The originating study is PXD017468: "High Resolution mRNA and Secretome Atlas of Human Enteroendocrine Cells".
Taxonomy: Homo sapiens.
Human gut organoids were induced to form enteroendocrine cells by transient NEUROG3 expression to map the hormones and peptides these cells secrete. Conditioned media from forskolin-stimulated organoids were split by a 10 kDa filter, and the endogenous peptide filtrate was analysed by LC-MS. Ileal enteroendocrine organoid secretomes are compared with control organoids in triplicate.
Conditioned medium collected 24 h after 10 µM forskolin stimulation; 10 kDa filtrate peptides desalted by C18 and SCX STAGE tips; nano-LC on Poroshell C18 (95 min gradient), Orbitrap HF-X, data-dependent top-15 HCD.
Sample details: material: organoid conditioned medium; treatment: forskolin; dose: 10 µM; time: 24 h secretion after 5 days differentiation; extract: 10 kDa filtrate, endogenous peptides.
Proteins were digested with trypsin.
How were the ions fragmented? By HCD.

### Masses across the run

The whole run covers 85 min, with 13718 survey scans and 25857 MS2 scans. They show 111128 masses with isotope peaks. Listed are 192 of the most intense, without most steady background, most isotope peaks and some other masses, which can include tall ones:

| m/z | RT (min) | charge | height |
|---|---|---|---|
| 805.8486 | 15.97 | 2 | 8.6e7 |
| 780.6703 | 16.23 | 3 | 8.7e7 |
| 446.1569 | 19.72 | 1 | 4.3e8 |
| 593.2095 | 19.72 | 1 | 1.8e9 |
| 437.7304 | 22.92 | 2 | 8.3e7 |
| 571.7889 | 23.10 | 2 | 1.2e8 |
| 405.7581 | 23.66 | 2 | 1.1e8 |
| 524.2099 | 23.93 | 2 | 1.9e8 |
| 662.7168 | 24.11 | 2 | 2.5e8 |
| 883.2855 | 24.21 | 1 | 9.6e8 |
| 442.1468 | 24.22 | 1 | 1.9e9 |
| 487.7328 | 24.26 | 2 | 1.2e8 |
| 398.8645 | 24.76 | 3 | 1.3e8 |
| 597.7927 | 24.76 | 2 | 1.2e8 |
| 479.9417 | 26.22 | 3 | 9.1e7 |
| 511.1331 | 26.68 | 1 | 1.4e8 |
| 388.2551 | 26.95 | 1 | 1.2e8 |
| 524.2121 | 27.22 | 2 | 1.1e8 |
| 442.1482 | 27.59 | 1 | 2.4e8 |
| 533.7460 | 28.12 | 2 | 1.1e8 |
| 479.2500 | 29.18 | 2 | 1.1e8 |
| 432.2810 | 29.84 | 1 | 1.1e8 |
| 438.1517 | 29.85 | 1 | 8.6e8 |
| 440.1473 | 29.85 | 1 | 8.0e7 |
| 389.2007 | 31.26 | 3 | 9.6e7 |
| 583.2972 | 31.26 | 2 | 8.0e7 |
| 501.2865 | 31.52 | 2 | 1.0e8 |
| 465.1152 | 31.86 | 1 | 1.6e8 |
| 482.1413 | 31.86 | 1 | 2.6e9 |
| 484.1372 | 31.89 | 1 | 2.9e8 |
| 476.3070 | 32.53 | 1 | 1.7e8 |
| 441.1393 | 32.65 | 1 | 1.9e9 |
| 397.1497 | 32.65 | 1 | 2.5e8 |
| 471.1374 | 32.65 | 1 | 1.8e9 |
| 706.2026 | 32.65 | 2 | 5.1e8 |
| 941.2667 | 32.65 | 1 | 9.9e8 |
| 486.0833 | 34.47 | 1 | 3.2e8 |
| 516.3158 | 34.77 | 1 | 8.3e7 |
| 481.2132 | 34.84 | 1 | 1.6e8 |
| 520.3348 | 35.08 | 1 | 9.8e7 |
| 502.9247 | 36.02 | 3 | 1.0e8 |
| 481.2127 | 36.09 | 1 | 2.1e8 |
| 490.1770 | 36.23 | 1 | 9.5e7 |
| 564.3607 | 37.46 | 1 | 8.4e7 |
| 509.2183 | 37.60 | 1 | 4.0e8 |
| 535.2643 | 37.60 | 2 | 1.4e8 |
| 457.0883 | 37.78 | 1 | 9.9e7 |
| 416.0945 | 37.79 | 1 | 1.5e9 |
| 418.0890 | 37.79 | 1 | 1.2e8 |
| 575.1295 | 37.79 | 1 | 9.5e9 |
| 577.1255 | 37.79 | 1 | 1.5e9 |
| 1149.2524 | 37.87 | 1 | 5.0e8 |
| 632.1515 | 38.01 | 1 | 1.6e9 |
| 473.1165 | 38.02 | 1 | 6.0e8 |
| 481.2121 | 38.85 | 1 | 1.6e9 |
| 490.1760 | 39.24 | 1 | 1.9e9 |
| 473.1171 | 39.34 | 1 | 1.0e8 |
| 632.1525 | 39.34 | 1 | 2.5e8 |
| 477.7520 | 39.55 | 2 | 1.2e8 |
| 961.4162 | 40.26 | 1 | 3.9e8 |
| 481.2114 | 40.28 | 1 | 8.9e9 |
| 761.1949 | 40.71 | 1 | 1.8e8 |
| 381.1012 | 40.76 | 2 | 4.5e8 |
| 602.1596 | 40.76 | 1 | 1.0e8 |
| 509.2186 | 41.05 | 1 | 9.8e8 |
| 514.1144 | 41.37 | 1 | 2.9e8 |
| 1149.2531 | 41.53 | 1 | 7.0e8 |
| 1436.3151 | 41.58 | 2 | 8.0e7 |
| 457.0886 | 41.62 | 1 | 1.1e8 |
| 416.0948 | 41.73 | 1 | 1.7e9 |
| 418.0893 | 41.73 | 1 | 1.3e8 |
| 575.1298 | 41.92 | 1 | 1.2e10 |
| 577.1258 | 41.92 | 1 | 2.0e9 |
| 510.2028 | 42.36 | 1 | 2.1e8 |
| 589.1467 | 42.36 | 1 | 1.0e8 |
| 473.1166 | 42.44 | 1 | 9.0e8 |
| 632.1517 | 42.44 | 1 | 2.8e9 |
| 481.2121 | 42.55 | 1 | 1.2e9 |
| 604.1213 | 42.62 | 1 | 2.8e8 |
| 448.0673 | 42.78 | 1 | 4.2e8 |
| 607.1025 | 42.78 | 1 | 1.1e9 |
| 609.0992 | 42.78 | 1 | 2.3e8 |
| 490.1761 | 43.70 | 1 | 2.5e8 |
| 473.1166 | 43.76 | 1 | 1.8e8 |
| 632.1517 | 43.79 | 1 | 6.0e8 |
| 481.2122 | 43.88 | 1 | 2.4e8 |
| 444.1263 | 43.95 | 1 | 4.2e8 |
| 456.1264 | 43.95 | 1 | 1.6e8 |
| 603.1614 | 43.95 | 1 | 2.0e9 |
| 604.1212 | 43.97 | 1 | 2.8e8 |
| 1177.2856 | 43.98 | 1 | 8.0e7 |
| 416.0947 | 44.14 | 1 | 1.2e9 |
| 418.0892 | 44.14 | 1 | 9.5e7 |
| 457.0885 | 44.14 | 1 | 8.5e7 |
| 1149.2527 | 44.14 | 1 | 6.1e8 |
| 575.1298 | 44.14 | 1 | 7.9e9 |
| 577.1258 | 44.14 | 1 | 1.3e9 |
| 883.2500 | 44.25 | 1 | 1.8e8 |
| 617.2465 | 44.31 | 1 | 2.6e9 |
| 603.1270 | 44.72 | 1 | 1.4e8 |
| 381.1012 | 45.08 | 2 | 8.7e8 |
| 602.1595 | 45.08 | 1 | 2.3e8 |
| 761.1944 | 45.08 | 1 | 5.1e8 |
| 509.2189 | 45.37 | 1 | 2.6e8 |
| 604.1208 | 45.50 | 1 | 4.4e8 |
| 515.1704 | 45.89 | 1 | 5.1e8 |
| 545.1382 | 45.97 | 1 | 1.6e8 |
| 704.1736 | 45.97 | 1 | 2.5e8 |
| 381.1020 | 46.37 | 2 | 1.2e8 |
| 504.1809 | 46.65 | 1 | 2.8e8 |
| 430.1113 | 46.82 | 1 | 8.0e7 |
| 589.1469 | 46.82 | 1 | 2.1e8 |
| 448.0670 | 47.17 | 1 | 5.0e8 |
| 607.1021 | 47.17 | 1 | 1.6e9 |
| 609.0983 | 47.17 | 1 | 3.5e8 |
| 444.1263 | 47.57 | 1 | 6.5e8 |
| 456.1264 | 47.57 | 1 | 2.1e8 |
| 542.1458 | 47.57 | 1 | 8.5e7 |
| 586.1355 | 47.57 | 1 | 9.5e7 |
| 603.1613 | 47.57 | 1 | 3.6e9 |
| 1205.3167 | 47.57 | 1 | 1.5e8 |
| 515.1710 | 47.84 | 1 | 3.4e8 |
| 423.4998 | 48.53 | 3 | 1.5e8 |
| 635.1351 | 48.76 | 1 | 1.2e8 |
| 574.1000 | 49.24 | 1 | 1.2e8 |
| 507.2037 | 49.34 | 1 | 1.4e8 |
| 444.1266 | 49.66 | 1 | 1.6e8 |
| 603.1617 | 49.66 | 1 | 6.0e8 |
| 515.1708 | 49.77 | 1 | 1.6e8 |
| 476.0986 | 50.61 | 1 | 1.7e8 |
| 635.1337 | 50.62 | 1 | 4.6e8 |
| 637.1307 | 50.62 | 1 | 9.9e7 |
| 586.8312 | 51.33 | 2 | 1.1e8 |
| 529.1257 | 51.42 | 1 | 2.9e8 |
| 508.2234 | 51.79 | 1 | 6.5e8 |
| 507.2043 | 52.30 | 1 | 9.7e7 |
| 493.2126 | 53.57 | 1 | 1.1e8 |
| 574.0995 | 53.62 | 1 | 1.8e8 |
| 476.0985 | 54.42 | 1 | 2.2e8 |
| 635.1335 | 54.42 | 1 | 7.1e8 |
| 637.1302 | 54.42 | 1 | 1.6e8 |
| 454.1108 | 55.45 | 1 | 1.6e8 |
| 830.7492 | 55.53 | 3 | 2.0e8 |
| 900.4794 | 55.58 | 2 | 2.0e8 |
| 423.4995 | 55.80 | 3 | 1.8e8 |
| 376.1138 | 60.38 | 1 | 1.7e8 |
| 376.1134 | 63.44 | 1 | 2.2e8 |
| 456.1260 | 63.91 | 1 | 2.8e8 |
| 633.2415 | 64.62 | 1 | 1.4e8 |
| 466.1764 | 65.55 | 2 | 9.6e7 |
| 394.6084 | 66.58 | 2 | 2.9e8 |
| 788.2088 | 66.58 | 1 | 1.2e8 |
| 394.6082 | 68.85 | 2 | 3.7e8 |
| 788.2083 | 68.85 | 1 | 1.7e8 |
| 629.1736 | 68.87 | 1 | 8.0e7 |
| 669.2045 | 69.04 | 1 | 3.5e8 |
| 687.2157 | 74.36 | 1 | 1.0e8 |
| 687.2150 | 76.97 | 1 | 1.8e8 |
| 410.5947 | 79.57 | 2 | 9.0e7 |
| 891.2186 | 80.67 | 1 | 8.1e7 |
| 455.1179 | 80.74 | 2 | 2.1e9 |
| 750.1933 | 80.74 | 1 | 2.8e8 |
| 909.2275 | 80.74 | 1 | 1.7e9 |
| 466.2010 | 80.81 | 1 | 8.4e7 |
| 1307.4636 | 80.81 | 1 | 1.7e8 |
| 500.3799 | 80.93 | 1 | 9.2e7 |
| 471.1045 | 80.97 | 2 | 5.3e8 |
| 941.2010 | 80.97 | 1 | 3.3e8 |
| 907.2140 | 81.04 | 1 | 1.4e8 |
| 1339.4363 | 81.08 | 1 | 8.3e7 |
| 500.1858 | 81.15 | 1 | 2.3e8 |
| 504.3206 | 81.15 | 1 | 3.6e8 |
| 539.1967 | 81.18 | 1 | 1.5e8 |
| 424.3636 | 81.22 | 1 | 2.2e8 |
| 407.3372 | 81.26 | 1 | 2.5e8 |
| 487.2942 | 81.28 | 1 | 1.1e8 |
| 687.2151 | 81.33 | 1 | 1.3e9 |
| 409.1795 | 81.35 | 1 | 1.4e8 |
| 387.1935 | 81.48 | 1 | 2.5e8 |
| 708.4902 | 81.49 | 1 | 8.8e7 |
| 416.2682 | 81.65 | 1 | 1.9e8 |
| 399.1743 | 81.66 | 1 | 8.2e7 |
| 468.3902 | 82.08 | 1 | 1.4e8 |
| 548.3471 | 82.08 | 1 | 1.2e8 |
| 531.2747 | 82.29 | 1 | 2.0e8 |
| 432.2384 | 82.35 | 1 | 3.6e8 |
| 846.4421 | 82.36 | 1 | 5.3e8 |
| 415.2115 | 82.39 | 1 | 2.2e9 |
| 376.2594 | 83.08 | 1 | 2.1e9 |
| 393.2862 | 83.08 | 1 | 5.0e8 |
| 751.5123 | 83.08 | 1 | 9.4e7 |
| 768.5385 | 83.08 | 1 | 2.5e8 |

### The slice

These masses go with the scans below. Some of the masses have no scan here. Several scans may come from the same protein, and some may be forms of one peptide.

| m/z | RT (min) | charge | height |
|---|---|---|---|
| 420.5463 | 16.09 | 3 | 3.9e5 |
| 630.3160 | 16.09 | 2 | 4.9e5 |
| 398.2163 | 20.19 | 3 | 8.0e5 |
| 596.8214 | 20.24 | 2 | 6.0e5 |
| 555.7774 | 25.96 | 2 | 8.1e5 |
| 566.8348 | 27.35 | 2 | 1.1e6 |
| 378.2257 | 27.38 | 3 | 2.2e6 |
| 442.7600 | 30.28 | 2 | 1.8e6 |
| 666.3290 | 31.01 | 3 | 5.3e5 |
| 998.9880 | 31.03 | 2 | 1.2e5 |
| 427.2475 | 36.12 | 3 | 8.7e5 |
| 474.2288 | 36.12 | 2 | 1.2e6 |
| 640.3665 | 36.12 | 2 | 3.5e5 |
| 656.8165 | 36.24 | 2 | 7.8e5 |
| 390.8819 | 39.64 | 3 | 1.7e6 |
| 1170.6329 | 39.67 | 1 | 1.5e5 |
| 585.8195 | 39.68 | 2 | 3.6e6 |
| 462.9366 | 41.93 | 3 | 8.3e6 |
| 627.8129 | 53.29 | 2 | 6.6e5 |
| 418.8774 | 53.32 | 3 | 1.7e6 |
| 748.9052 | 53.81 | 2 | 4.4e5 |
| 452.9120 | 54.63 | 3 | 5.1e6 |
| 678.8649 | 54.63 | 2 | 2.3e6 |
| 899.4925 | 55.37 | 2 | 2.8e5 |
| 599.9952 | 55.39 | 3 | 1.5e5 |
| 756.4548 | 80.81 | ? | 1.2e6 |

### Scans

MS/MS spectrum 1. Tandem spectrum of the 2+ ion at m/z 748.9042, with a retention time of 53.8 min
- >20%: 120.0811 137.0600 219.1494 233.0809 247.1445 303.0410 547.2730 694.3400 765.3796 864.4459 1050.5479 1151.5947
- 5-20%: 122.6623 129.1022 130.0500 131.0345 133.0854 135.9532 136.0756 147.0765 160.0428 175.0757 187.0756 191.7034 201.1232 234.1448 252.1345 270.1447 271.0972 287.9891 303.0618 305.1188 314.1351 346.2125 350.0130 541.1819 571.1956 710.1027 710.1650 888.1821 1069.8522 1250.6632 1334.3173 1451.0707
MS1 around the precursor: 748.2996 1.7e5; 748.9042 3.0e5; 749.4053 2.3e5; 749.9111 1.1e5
Ion assignments: y2+ +SK 234.1448 | y5+ +PTD 547.2730 | y6+ +F 694.3400 | y7+ +A 765.3796 | y8+ +V 864.4459 | y10+ +SV 1050.5479 | y11+ +T 1151.5947 | y12+ +V 1250.6632 | b2+ +FV 247.1445 | b3+ +V 346.2125 | y1-H2O+ 129.1022 | a2+ 219.1494 | int(VT) 201.1232 | int(PTD) 314.1351 | imm. F 120.0811
Candidate: FVVTSVVAFPTDSK (99%)
Protein: Suppressor of tumorigenicity 14 protein (ST14, Q9Y5Y6)

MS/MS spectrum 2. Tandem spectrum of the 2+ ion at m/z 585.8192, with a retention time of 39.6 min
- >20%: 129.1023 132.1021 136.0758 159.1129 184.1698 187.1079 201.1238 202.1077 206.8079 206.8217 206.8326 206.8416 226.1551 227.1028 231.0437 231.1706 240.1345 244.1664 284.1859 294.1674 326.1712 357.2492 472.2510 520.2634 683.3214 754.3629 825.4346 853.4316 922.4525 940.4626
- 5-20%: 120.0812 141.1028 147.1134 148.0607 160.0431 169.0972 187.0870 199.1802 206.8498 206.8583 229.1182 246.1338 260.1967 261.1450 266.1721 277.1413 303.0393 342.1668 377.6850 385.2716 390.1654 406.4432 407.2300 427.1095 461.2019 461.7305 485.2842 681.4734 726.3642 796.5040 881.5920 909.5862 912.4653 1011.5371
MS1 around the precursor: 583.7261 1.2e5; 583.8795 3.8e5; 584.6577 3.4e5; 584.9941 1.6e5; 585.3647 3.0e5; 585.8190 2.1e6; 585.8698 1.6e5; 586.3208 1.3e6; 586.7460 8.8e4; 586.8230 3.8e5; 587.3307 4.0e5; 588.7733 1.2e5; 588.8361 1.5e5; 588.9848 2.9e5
Ion assignments: y1+ +L 132.1021 | y2+ +V 231.1706 | b2+ +RH 294.1674 | b4+ +PE 520.2634 | b5+ +Y 683.3214 | b5++ 342.1668 | b6+ +A 754.3629 | b6++ 377.6850 | b7+ +V 853.4316 | b8+ +S 940.4626 | b2-NH3+ 277.1413 | b8-H2O+ 922.4525 | b8-H2O++ 461.7305 | a2+ 266.1721 | a6+ 726.3642 | a7+ 825.4346 | a8+ 912.4653 | int(PEY) 390.1654 | int(PEYA) 461.2019 | imm. Y 136.0758
Candidate: RHPEYAVSVL (99%)
Protein: Albumin (ALB, P02769, Bos taurus), a common contaminant

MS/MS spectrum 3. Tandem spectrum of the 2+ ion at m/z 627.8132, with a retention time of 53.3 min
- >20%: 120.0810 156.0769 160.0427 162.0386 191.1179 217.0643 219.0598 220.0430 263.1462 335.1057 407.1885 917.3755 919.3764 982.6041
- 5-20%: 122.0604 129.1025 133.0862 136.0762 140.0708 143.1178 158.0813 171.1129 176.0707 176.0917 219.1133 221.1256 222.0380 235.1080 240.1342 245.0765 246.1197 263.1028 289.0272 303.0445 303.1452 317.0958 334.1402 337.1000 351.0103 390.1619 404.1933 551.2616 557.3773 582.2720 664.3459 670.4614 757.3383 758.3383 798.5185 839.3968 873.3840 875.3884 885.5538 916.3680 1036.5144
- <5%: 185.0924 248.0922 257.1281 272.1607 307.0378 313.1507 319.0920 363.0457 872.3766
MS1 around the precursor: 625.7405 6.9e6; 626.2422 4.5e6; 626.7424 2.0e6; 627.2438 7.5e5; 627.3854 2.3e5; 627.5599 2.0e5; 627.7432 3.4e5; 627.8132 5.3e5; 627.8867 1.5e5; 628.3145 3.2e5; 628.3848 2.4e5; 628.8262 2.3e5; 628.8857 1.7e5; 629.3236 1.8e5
Ion assignments: y1+ +H 156.0769 | y2+ +F 303.1452 | y3+ +T 404.1933 | y4+ +F 551.2616 | y5+ +L 664.3459 | y8+ +DEK 1036.5144 | b2+ +AF 219.1133 | b3+ +D 334.1402 | a2+ 191.1179 | imm. F 120.0810
Candidate: AFDEKLFTFH (90%)
Protein: Albumin (ALB, P02769, Bos taurus), a common contaminant

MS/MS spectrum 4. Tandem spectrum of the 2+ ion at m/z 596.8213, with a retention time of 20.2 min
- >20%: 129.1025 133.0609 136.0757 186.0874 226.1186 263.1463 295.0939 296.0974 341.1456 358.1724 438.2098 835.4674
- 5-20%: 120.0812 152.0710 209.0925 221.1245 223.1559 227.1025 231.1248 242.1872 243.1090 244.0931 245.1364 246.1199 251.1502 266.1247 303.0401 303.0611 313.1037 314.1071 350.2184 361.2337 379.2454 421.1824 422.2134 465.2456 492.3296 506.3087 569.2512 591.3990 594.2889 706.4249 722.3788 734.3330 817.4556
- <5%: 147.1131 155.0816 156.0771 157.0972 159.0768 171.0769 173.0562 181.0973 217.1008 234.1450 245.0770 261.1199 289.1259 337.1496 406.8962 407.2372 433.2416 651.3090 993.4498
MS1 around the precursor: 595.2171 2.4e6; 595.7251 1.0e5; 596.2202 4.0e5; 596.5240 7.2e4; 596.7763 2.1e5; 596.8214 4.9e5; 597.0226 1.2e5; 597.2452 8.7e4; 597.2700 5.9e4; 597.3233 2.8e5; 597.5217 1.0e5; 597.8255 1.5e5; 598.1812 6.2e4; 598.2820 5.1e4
Ion assignments: y1+ +N 133.0609 | y2+ +Q 261.1199 | y3+ +P 358.1724 | b2+ +LK 242.1872 | b3+ +H 379.2454 | b4+ +L 492.3296 | b5+ +V 591.3990 | b6+ +D 706.4249 | b7+ +E 835.4674 | y2-H2O+ 243.1090 | y2-NH3+ 244.0931 | y3-NH3+ 341.1456 | b3-H2O+ 361.2337 | b7-H2O+ 817.4556 | int(HLV) 350.2184 | int(HLVD) 465.2456
Candidate: LKHLVDEPQN (99%)
Protein: Albumin (ALB, P02769, Bos taurus), a common contaminant

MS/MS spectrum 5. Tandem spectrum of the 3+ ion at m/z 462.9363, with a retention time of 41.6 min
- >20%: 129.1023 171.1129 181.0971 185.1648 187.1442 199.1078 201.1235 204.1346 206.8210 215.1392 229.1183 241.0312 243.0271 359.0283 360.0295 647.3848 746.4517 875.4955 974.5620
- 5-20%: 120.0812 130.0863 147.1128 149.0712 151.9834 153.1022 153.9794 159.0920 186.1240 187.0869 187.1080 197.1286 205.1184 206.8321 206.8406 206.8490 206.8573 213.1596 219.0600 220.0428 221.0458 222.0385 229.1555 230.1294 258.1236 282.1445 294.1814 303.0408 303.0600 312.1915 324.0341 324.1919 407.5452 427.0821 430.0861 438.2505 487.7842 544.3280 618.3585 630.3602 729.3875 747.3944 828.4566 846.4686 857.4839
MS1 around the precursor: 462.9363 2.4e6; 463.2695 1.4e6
Ion assignments: y1+ +K 147.1128 | y2+ +G 204.1346 | y6+ 647.3848 | y6++ 324.1919 | y7+ +V 746.4517 | y8+ +E 875.4955 | y8++ 438.2505 | y9+ +V 974.5620 | y9++ 487.7842 | y10++ +L 544.3280 | b2+ +TP 199.1078 | y1-H2O+ 129.1023 | y1-NH3+ 130.0863 | y2-H2O+ 186.1240 | y2-NH3+ 187.1080 | y6-NH3+ 630.3602 | y8-H2O+ 857.4839 | b2-H2O+ 181.0971 | b3-H2O+ 282.1445 | a2+ 171.1129 | int(PTL-H2O) 294.1814 | int(PTL) 312.1915
Candidate: TPTLVEVSRSLGK (99%)
Protein: Albumin (ALB, P02769, Bos taurus), a common contaminant

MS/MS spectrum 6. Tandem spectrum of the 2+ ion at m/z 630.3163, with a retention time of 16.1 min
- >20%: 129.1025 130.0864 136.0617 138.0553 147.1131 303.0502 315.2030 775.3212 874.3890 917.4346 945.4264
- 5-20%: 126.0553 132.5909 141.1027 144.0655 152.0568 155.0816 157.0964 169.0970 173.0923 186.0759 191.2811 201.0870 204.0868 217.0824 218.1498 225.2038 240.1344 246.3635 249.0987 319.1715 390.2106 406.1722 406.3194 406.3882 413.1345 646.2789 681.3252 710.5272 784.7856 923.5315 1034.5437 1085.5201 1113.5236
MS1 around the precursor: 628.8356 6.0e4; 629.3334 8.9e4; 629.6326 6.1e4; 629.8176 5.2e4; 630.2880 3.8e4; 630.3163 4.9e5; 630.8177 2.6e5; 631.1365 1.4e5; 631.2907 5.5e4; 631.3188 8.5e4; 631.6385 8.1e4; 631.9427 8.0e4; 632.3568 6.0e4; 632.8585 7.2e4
Ion assignments: y1+ +K 147.1131 | y2+ +A 218.1498 | y3+ +P 315.2030 | b2+ +SE 217.0824 | b6+ 646.2789 | b7+ +E 775.3212 | b8+ +V 874.3890 | b9+ +A 945.4264 | b11+ +PA 1113.5236 | y1-H2O+ 129.1025 | y1-NH3+ 130.0864 | a9+ 917.4346 | a11+ 1085.5201 | int(APA) 240.1344
Candidate: SESRADEVAPAK (99%)
Protein: ATP-citrate synthase (ACLY, P53396)

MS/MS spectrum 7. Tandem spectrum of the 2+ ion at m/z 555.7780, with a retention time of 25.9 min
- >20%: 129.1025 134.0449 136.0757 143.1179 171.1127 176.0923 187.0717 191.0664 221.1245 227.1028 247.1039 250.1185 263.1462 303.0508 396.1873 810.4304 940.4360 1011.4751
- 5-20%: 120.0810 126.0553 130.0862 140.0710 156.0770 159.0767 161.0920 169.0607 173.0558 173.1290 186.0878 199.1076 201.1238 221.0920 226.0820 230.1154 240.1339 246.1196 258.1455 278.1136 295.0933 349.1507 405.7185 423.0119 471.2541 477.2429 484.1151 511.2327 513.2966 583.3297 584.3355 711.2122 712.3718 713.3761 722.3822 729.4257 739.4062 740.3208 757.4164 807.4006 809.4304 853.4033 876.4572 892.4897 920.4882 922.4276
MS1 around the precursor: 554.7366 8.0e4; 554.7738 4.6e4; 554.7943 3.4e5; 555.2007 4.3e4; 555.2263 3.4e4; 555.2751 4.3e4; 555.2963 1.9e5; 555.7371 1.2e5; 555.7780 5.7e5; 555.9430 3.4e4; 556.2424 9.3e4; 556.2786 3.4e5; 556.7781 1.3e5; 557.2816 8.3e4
Ion assignments: y1+ +D 134.0449 | y2+ +G 191.0664 | y6+ 740.3208 | y7+ +L 853.4033 | y8+ +S 940.4360 | y9+ +A 1011.4751 | b2+ +VA 171.1127 | b3+ +S 258.1455 | b7+ 757.4164 | b8+ +Y 920.4882 | y2-H2O+ 173.0558 | y8-H2O+ 922.4276 | b3-H2O+ 240.1339 | b7-H2O+ 739.4062 | a2+ 143.1179 | a7+ 729.4257 | a8+ 892.4897 | int(AS) 159.0767 | int(SL-CO) 173.1290 | int(SL) 201.1238 | int(YG) 221.0920 | imm. Y 136.0757
Candidate: VASLRETYGD (99%)
Protein: Albumin (ALB, P02769, Bos taurus), a common contaminant

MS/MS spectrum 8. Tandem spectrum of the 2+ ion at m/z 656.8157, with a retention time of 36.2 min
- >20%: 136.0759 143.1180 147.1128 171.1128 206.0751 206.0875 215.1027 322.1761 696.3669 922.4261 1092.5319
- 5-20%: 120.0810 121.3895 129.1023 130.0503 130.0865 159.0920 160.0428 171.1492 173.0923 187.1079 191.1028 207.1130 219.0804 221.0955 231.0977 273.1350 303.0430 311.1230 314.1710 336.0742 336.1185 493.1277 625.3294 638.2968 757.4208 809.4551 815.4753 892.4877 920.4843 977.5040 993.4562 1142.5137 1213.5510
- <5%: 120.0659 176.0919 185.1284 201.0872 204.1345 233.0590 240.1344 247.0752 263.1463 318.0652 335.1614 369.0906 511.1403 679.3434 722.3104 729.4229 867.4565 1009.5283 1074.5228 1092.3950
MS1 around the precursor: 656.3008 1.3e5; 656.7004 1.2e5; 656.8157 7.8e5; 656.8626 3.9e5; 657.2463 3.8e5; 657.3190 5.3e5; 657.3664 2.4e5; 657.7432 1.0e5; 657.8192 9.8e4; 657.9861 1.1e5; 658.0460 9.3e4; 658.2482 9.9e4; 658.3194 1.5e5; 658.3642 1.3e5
Against scan 7, this peptide measures about 202.08 Da heavier. Shared peaks include that scan's b2+, b7+ and b8+. Shifted by that mass: scan 7's y1+ to 336.1185 (y3+ here), y8+ to 1142.5137 (y10+ here), y9+ to 1213.5510 (y11+ here).
Ion assignments: y2+ +MA 221.0955 | y3+ +D 336.1185 | y10+ 1142.5137 | y11+ +A 1213.5510 | b2+ +VA 171.1128 | b7+ 757.4208 | b8+ +Y 920.4843 | b9+ +G 977.5040 | b10+ +D 1092.5319 | b3-H2O+ 240.1344 | b10-H2O+ 1074.5228 | a2+ 143.1180 | a7+ 729.4229 | a8+ 892.4877 | imm. Y 136.0759
Candidate: VASLRETYGDMA (99%)
Protein: Albumin (ALB, P02769, Bos taurus), a common contaminant

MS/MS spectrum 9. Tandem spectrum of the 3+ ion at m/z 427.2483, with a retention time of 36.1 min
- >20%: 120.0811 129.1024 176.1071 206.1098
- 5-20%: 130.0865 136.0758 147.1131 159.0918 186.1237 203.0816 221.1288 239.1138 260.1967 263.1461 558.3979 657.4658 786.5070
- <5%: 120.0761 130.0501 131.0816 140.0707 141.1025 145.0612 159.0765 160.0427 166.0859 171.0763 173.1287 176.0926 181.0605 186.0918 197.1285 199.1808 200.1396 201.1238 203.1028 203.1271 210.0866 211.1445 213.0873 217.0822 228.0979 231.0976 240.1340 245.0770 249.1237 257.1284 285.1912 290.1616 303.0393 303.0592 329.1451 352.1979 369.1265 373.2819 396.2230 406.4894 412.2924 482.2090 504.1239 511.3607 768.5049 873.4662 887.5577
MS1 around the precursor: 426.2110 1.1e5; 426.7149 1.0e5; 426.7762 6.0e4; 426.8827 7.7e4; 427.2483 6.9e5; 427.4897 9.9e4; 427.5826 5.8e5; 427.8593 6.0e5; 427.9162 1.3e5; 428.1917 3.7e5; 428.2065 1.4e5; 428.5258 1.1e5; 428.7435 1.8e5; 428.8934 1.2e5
Ion assignments: y1+ +K 147.1131 | y2+ +I 260.1967 | y3+ +L 373.2819 | y5+ +GK 558.3979 | y6+ +V 657.4658 | y7+ +E 786.5070 | y8+ +T 887.5577 | b2+ +FT 249.1237 | y1-H2O+ 129.1024 | y1-NH3+ 130.0865 | y7-H2O+ 768.5049 | a2+ 221.1288 | int(TG-CO) 131.0816 | int(GS) 145.0612 | int(TG) 159.0765 | int(GK) 186.1237 | int(TE-CO) 203.1028 | int(TE-H2O) 213.0873 | int(TE) 231.0976 | int(VGK) 285.1912 | int(GKLI) 412.2924 | imm. F 120.0811
Candidate: FTGSTEVGKLIK (99%)
Protein: Aldehyde dehydrogenase 1A1 (ALDH1A1, P00352)

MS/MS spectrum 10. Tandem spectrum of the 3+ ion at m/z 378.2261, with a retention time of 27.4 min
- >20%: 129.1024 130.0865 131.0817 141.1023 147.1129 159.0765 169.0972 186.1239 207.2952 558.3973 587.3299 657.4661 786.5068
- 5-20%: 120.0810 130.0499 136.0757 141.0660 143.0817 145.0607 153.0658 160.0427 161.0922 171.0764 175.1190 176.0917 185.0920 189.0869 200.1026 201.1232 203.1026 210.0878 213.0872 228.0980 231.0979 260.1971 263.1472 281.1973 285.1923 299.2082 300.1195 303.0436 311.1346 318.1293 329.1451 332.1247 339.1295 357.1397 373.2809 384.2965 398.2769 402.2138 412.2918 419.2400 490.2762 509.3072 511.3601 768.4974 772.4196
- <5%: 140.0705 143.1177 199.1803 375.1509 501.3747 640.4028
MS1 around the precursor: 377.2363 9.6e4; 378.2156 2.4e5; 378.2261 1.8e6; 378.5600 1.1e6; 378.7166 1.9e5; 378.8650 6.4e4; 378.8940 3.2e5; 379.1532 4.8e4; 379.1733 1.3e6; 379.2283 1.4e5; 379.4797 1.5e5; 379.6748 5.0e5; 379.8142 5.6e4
Against scan 9, the neutral mass is about 147.07 Da lighter. Recurring here: that scan's y1+, y2+, y3+, y5+, y6+ and y7+.
Ion assignments: y1+ +K 147.1129 | y2+ +I 260.1971 | y3+ +L 373.2809 | y4+ +K 501.3747 | y5+ +G 558.3973 | y6+ +V 657.4661 | y7+ +E 786.5068 | b2+ +TG 159.0765 | y1-H2O+ 129.1024 | y1-NH3+ 130.0865 | y7-H2O+ 768.4974 | b2-H2O+ 141.0660 | b3-H2O+ 228.0980 | b4-H2O+ 329.1451 | a2+ 131.0817 | int(VGK) 285.1923 | int(GKL) 299.2082 | int(STE-H2O) 300.1195 | int(STE) 318.1293 | int(GSTE) 375.1509 | int(VGKL) 398.2769 | int(GKLI) 412.2918
Candidate: TGSTEVGKLIK (99%)
Protein: Aldehyde dehydrogenase 1A1 (ALDH1A1, P00352)

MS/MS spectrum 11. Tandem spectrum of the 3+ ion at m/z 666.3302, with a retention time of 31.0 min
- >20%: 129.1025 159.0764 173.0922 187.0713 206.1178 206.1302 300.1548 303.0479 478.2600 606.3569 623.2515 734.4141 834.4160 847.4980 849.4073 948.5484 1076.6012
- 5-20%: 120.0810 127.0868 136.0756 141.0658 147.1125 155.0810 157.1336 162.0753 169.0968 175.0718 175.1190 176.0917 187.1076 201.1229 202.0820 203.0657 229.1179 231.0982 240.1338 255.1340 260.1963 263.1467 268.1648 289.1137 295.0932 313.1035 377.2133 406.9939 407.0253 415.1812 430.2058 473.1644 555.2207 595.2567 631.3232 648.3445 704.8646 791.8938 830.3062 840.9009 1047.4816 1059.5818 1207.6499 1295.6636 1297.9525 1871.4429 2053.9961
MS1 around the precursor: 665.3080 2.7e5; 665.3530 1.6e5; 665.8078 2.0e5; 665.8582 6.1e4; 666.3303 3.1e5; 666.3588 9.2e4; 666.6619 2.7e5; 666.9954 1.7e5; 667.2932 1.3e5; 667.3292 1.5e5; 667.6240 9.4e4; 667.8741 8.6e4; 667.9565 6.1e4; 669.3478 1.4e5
Ion assignments: y1+ +R 175.1190 | y3+ +TT 377.2133 | y4+ +T 478.2600 | y5+ +K 606.3569 | y6+ +Q 734.4141 | y7+ +I 847.4980 | y8+ +T 948.5484 | y9+ +Q 1076.6012 | y10+ +M 1207.6499 | y12++ +NS 704.8646 | y14++ +SS 791.8938 | y15++ +D 849.4073 | b2+ +DA 187.0713 | b3+ +L 300.1548 | b4+ +D 415.1812 | y9-NH3+ 1059.5818 | y15-NH3++ 840.9009 | a2+ 159.0764 | int(SS) 175.0718 | int(LD-CO) 201.1229 | int(SN) 202.0820 | int(DS) 203.0657 | int(LD) 229.1179 | int(SSN) 289.1137
Candidate: DALDSSNSMQTIQKTTTR (99%)
Protein: Keratin, type I cytoskeletal 18 (KRT18, P05783) (or a close relative)

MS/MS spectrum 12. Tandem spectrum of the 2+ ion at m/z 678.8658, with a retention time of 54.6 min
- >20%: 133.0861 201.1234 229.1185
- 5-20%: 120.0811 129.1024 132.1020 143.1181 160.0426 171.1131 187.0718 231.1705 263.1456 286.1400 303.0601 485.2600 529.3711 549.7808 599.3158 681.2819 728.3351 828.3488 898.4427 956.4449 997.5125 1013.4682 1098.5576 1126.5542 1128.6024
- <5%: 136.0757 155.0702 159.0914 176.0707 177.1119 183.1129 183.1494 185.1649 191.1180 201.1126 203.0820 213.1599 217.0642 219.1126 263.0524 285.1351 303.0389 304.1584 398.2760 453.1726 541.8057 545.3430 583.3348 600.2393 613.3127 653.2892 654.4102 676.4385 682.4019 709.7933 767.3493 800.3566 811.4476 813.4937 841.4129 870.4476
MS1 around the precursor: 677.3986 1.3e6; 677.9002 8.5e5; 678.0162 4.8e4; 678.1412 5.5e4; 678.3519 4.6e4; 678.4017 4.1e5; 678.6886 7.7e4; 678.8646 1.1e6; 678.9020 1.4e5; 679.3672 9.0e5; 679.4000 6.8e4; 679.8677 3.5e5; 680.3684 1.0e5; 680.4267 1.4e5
Ion assignments: y1+ +L 132.1020 | y2+ +V 231.1705 | y5+ +KGL 529.3711 | y6+ +F 676.4385 | y7+ +H 813.4937 | y10+ +GEE 1128.6024 | b2+ +DL 229.1185 | b3+ +G 286.1400 | b6+ +EEH 681.2819 | b7+ +F 828.3488 | b8+ +K 956.4449 | b9+ +G 1013.4682 | b10+ +L 1126.5542 | b11++ +V 613.3127 | y2-H2O+ 213.1599 | a2+ 201.1234 | a6+ 653.2892 | a7+ 800.3566 | a10+ 1098.5576 | int(LG-CO) 143.1181 | int(LG) 171.1131 | int(GE) 187.0718 | int(HF) 285.1351 | int(KGLV) 398.2760 | int(GEEH) 453.1726 | imm. F 120.0811
Candidate: DLGEEHFKGLVL (99%)
Protein: Albumin (ALB, P02769, Bos taurus), a common contaminant

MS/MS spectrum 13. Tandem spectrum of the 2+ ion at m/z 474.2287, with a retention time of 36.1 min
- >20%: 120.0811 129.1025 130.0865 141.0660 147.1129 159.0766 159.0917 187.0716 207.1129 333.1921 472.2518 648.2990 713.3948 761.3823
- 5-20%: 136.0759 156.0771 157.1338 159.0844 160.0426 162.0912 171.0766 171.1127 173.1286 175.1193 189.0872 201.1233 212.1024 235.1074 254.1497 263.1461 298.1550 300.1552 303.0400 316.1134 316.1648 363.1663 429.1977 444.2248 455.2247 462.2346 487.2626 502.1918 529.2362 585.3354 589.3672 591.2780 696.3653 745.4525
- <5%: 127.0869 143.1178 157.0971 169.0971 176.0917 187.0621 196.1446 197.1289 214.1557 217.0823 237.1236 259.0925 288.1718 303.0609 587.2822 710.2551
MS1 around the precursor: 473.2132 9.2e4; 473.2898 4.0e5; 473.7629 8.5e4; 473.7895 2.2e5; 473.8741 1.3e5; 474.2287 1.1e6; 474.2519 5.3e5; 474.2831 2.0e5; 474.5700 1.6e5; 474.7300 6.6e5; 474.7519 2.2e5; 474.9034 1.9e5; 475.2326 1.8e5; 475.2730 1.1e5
Ion assignments: y1+ +K 147.1129 | y2+ +W 333.1921 | y3+ +E 462.2346 | y4+ +E 591.2780 | y5+ +G 648.2990 | y6+ +L 761.3823 | b2+ +DA 187.0716 | b3+ +L 300.1552 | y1-H2O+ 129.1025 | y1-NH3+ 130.0865 | y2-NH3+ 316.1648 | y3-H2O+ 444.2248 | a2+ 159.0766 | int(LG-CO) 143.1178 | int(LG) 171.1127 | int(EE) 259.0925 | int(GEE) 316.1134 | int(LGEE) 429.1977 | int(GEEW) 502.1918 | imm. W 159.0917
Candidate: DALGEEWK (99%)
Protein: Small ribosomal subunit protein eS6 (RPS6, P62753)

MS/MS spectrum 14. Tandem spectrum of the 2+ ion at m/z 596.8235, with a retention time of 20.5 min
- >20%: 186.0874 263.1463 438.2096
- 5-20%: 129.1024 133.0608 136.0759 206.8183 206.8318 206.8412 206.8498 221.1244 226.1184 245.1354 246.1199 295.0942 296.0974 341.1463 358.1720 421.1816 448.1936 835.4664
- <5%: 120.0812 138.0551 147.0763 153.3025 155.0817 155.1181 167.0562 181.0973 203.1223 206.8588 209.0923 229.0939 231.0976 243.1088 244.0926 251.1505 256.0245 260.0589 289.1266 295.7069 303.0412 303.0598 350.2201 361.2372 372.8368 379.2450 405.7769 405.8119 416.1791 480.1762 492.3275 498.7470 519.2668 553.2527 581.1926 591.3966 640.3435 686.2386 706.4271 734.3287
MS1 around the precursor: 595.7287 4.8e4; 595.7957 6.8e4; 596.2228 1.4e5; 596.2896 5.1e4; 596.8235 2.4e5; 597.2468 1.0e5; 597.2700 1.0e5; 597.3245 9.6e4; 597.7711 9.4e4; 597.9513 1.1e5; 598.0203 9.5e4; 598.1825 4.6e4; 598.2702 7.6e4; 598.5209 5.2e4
The same precursor as scan 4 and at about the same time. The peaks in common include scan 4's b3+, b4+, b5+, b6+, b7+, y1+ and y3+.
Ion assignments: y1+ +N 133.0608 | y3+ +PQ 358.1720 | b3+ +LKH 379.2450 | b4+ +L 492.3275 | b5+ +V 591.3966 | b6+ +D 706.4271 | b7+ +E 835.4664 | y2-H2O+ 243.1088 | y2-NH3+ 244.0926 | y3-NH3+ 341.1463 | b3-H2O+ 361.2372
Candidate: LKHLVDEPQN (90%)
Protein: Albumin (ALB, P02769, Bos taurus), a common contaminant

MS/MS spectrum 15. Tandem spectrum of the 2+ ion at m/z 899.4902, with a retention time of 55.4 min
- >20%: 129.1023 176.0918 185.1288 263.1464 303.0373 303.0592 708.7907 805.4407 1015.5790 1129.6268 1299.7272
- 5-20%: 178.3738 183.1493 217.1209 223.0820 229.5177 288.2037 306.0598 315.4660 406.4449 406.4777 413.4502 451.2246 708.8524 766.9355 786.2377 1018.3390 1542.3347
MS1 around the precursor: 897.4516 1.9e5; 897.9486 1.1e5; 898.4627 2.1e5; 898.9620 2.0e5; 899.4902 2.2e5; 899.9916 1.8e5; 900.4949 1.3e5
Ion assignments: y2+ +LR 288.2037 | y7+ 805.4407 | y9+ +PI 1015.5790 | y10+ +N 1129.6268 | y12+ +GL 1299.7272 | b2+ +LA 185.1288
Candidate: LAENAGLNPISTVTELR (90%)
Protein: T-complex protein 1 subunit delta (CCT4, P50991)

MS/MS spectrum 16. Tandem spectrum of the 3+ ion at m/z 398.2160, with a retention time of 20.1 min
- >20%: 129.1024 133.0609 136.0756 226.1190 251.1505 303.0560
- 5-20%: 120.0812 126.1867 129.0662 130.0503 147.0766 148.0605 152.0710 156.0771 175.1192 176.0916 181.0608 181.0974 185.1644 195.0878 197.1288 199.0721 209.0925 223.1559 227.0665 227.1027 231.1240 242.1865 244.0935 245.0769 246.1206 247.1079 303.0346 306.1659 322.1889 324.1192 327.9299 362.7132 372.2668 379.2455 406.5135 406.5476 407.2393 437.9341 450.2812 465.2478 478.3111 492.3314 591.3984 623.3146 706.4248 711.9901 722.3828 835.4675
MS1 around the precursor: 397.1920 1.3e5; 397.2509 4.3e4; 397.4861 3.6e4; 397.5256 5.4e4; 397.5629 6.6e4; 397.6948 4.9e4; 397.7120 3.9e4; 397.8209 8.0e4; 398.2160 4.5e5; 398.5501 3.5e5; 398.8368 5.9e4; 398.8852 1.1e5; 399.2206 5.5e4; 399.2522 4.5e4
The same neutral mass as scan 4, at another charge and at about the same time. Recurring here: scan 4's b2+, b3+, b4+, b5+, b6+, b7+ and y1+.
Ion assignments: y1+ +N 133.0609 | b2+ +LK 242.1865 | b3+ +H 379.2455 | b4+ +L 492.3314 | b5+ +V 591.3984 | b6+ +D 706.4248 | b7+ +E 835.4675 | y2-NH3+ 244.0935 | int(HLVD) 465.2478 | int(KHLV) 478.3111
Candidate: LKHLVDEPQN (99%)
Protein: Albumin (ALB, P02769, Bos taurus), a common contaminant

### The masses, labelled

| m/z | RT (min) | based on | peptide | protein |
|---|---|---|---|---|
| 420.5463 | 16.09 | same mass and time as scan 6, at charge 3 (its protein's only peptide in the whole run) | SESRADEVAPAK | ACLY (rests on one peptide) |
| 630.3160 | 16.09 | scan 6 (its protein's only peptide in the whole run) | SESRADEVAPAK | ACLY (rests on one peptide) |
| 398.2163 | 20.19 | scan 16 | LKHLVDEPQN | ALB of Bos taurus, a contaminant |
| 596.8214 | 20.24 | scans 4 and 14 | LKHLVDEPQN | ALB of Bos taurus, a contaminant |
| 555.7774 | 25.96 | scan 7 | VASLRETYGD | ALB of Bos taurus, a contaminant |
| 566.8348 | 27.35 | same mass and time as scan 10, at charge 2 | TGSTEVGKLIK | ALDH1A1 |
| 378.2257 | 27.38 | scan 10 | TGSTEVGKLIK | ALDH1A1 |
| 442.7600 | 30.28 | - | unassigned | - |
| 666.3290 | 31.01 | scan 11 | DALDSSNSMQTIQKTTTR | KRT18 (or a close relative) |
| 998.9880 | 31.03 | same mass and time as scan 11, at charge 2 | DALDSSNSMQTIQKTTTR | KRT18 (or a close relative) |
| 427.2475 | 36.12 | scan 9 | FTGSTEVGKLIK | ALDH1A1 |
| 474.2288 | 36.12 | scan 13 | DALGEEWK | RPS6 |
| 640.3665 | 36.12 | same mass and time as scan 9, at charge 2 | FTGSTEVGKLIK | ALDH1A1 |
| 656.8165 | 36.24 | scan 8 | VASLRETYGDMA | ALB of Bos taurus, a contaminant |
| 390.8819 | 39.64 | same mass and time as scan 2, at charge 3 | RHPEYAVSVL | ALB of Bos taurus, a contaminant |
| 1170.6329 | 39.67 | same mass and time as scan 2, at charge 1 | RHPEYAVSVL | ALB of Bos taurus, a contaminant |
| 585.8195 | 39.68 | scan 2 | RHPEYAVSVL | ALB of Bos taurus, a contaminant |
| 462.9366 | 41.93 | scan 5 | TPTLVEVSRSLGK | ALB of Bos taurus, a contaminant |
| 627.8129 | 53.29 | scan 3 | AFDEKLFTFH | ALB of Bos taurus, a contaminant |
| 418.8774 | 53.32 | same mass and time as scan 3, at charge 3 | AFDEKLFTFH | ALB of Bos taurus, a contaminant |
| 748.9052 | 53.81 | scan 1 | FVVTSVVAFPTDSK | ST14 |
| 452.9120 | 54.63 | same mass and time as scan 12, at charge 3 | DLGEEHFKGLVL | ALB of Bos taurus, a contaminant |
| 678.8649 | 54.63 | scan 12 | DLGEEHFKGLVL | ALB of Bos taurus, a contaminant |
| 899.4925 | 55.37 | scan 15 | LAENAGLNPISTVTELR | CCT4 |
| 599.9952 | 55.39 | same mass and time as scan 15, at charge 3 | LAENAGLNPISTVTELR | CCT4 |
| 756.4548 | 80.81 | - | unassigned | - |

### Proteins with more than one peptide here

- Scans 2, 3, 4, 5, 7, 8, 12, 14 and 16: 7 peptides of Albumin (ALB, P02769, Bos taurus), a common contaminant. These scans cover residues 37-48, 101-112, 360-369, 400-409, 443-455 and 524-533 of its 607 residues.
- Scans 9 and 10: 2 peptides of Aldehyde dehydrogenase 1A1 (ALDH1A1, P00352). These scans cover residues 244-255 of its 501 residues.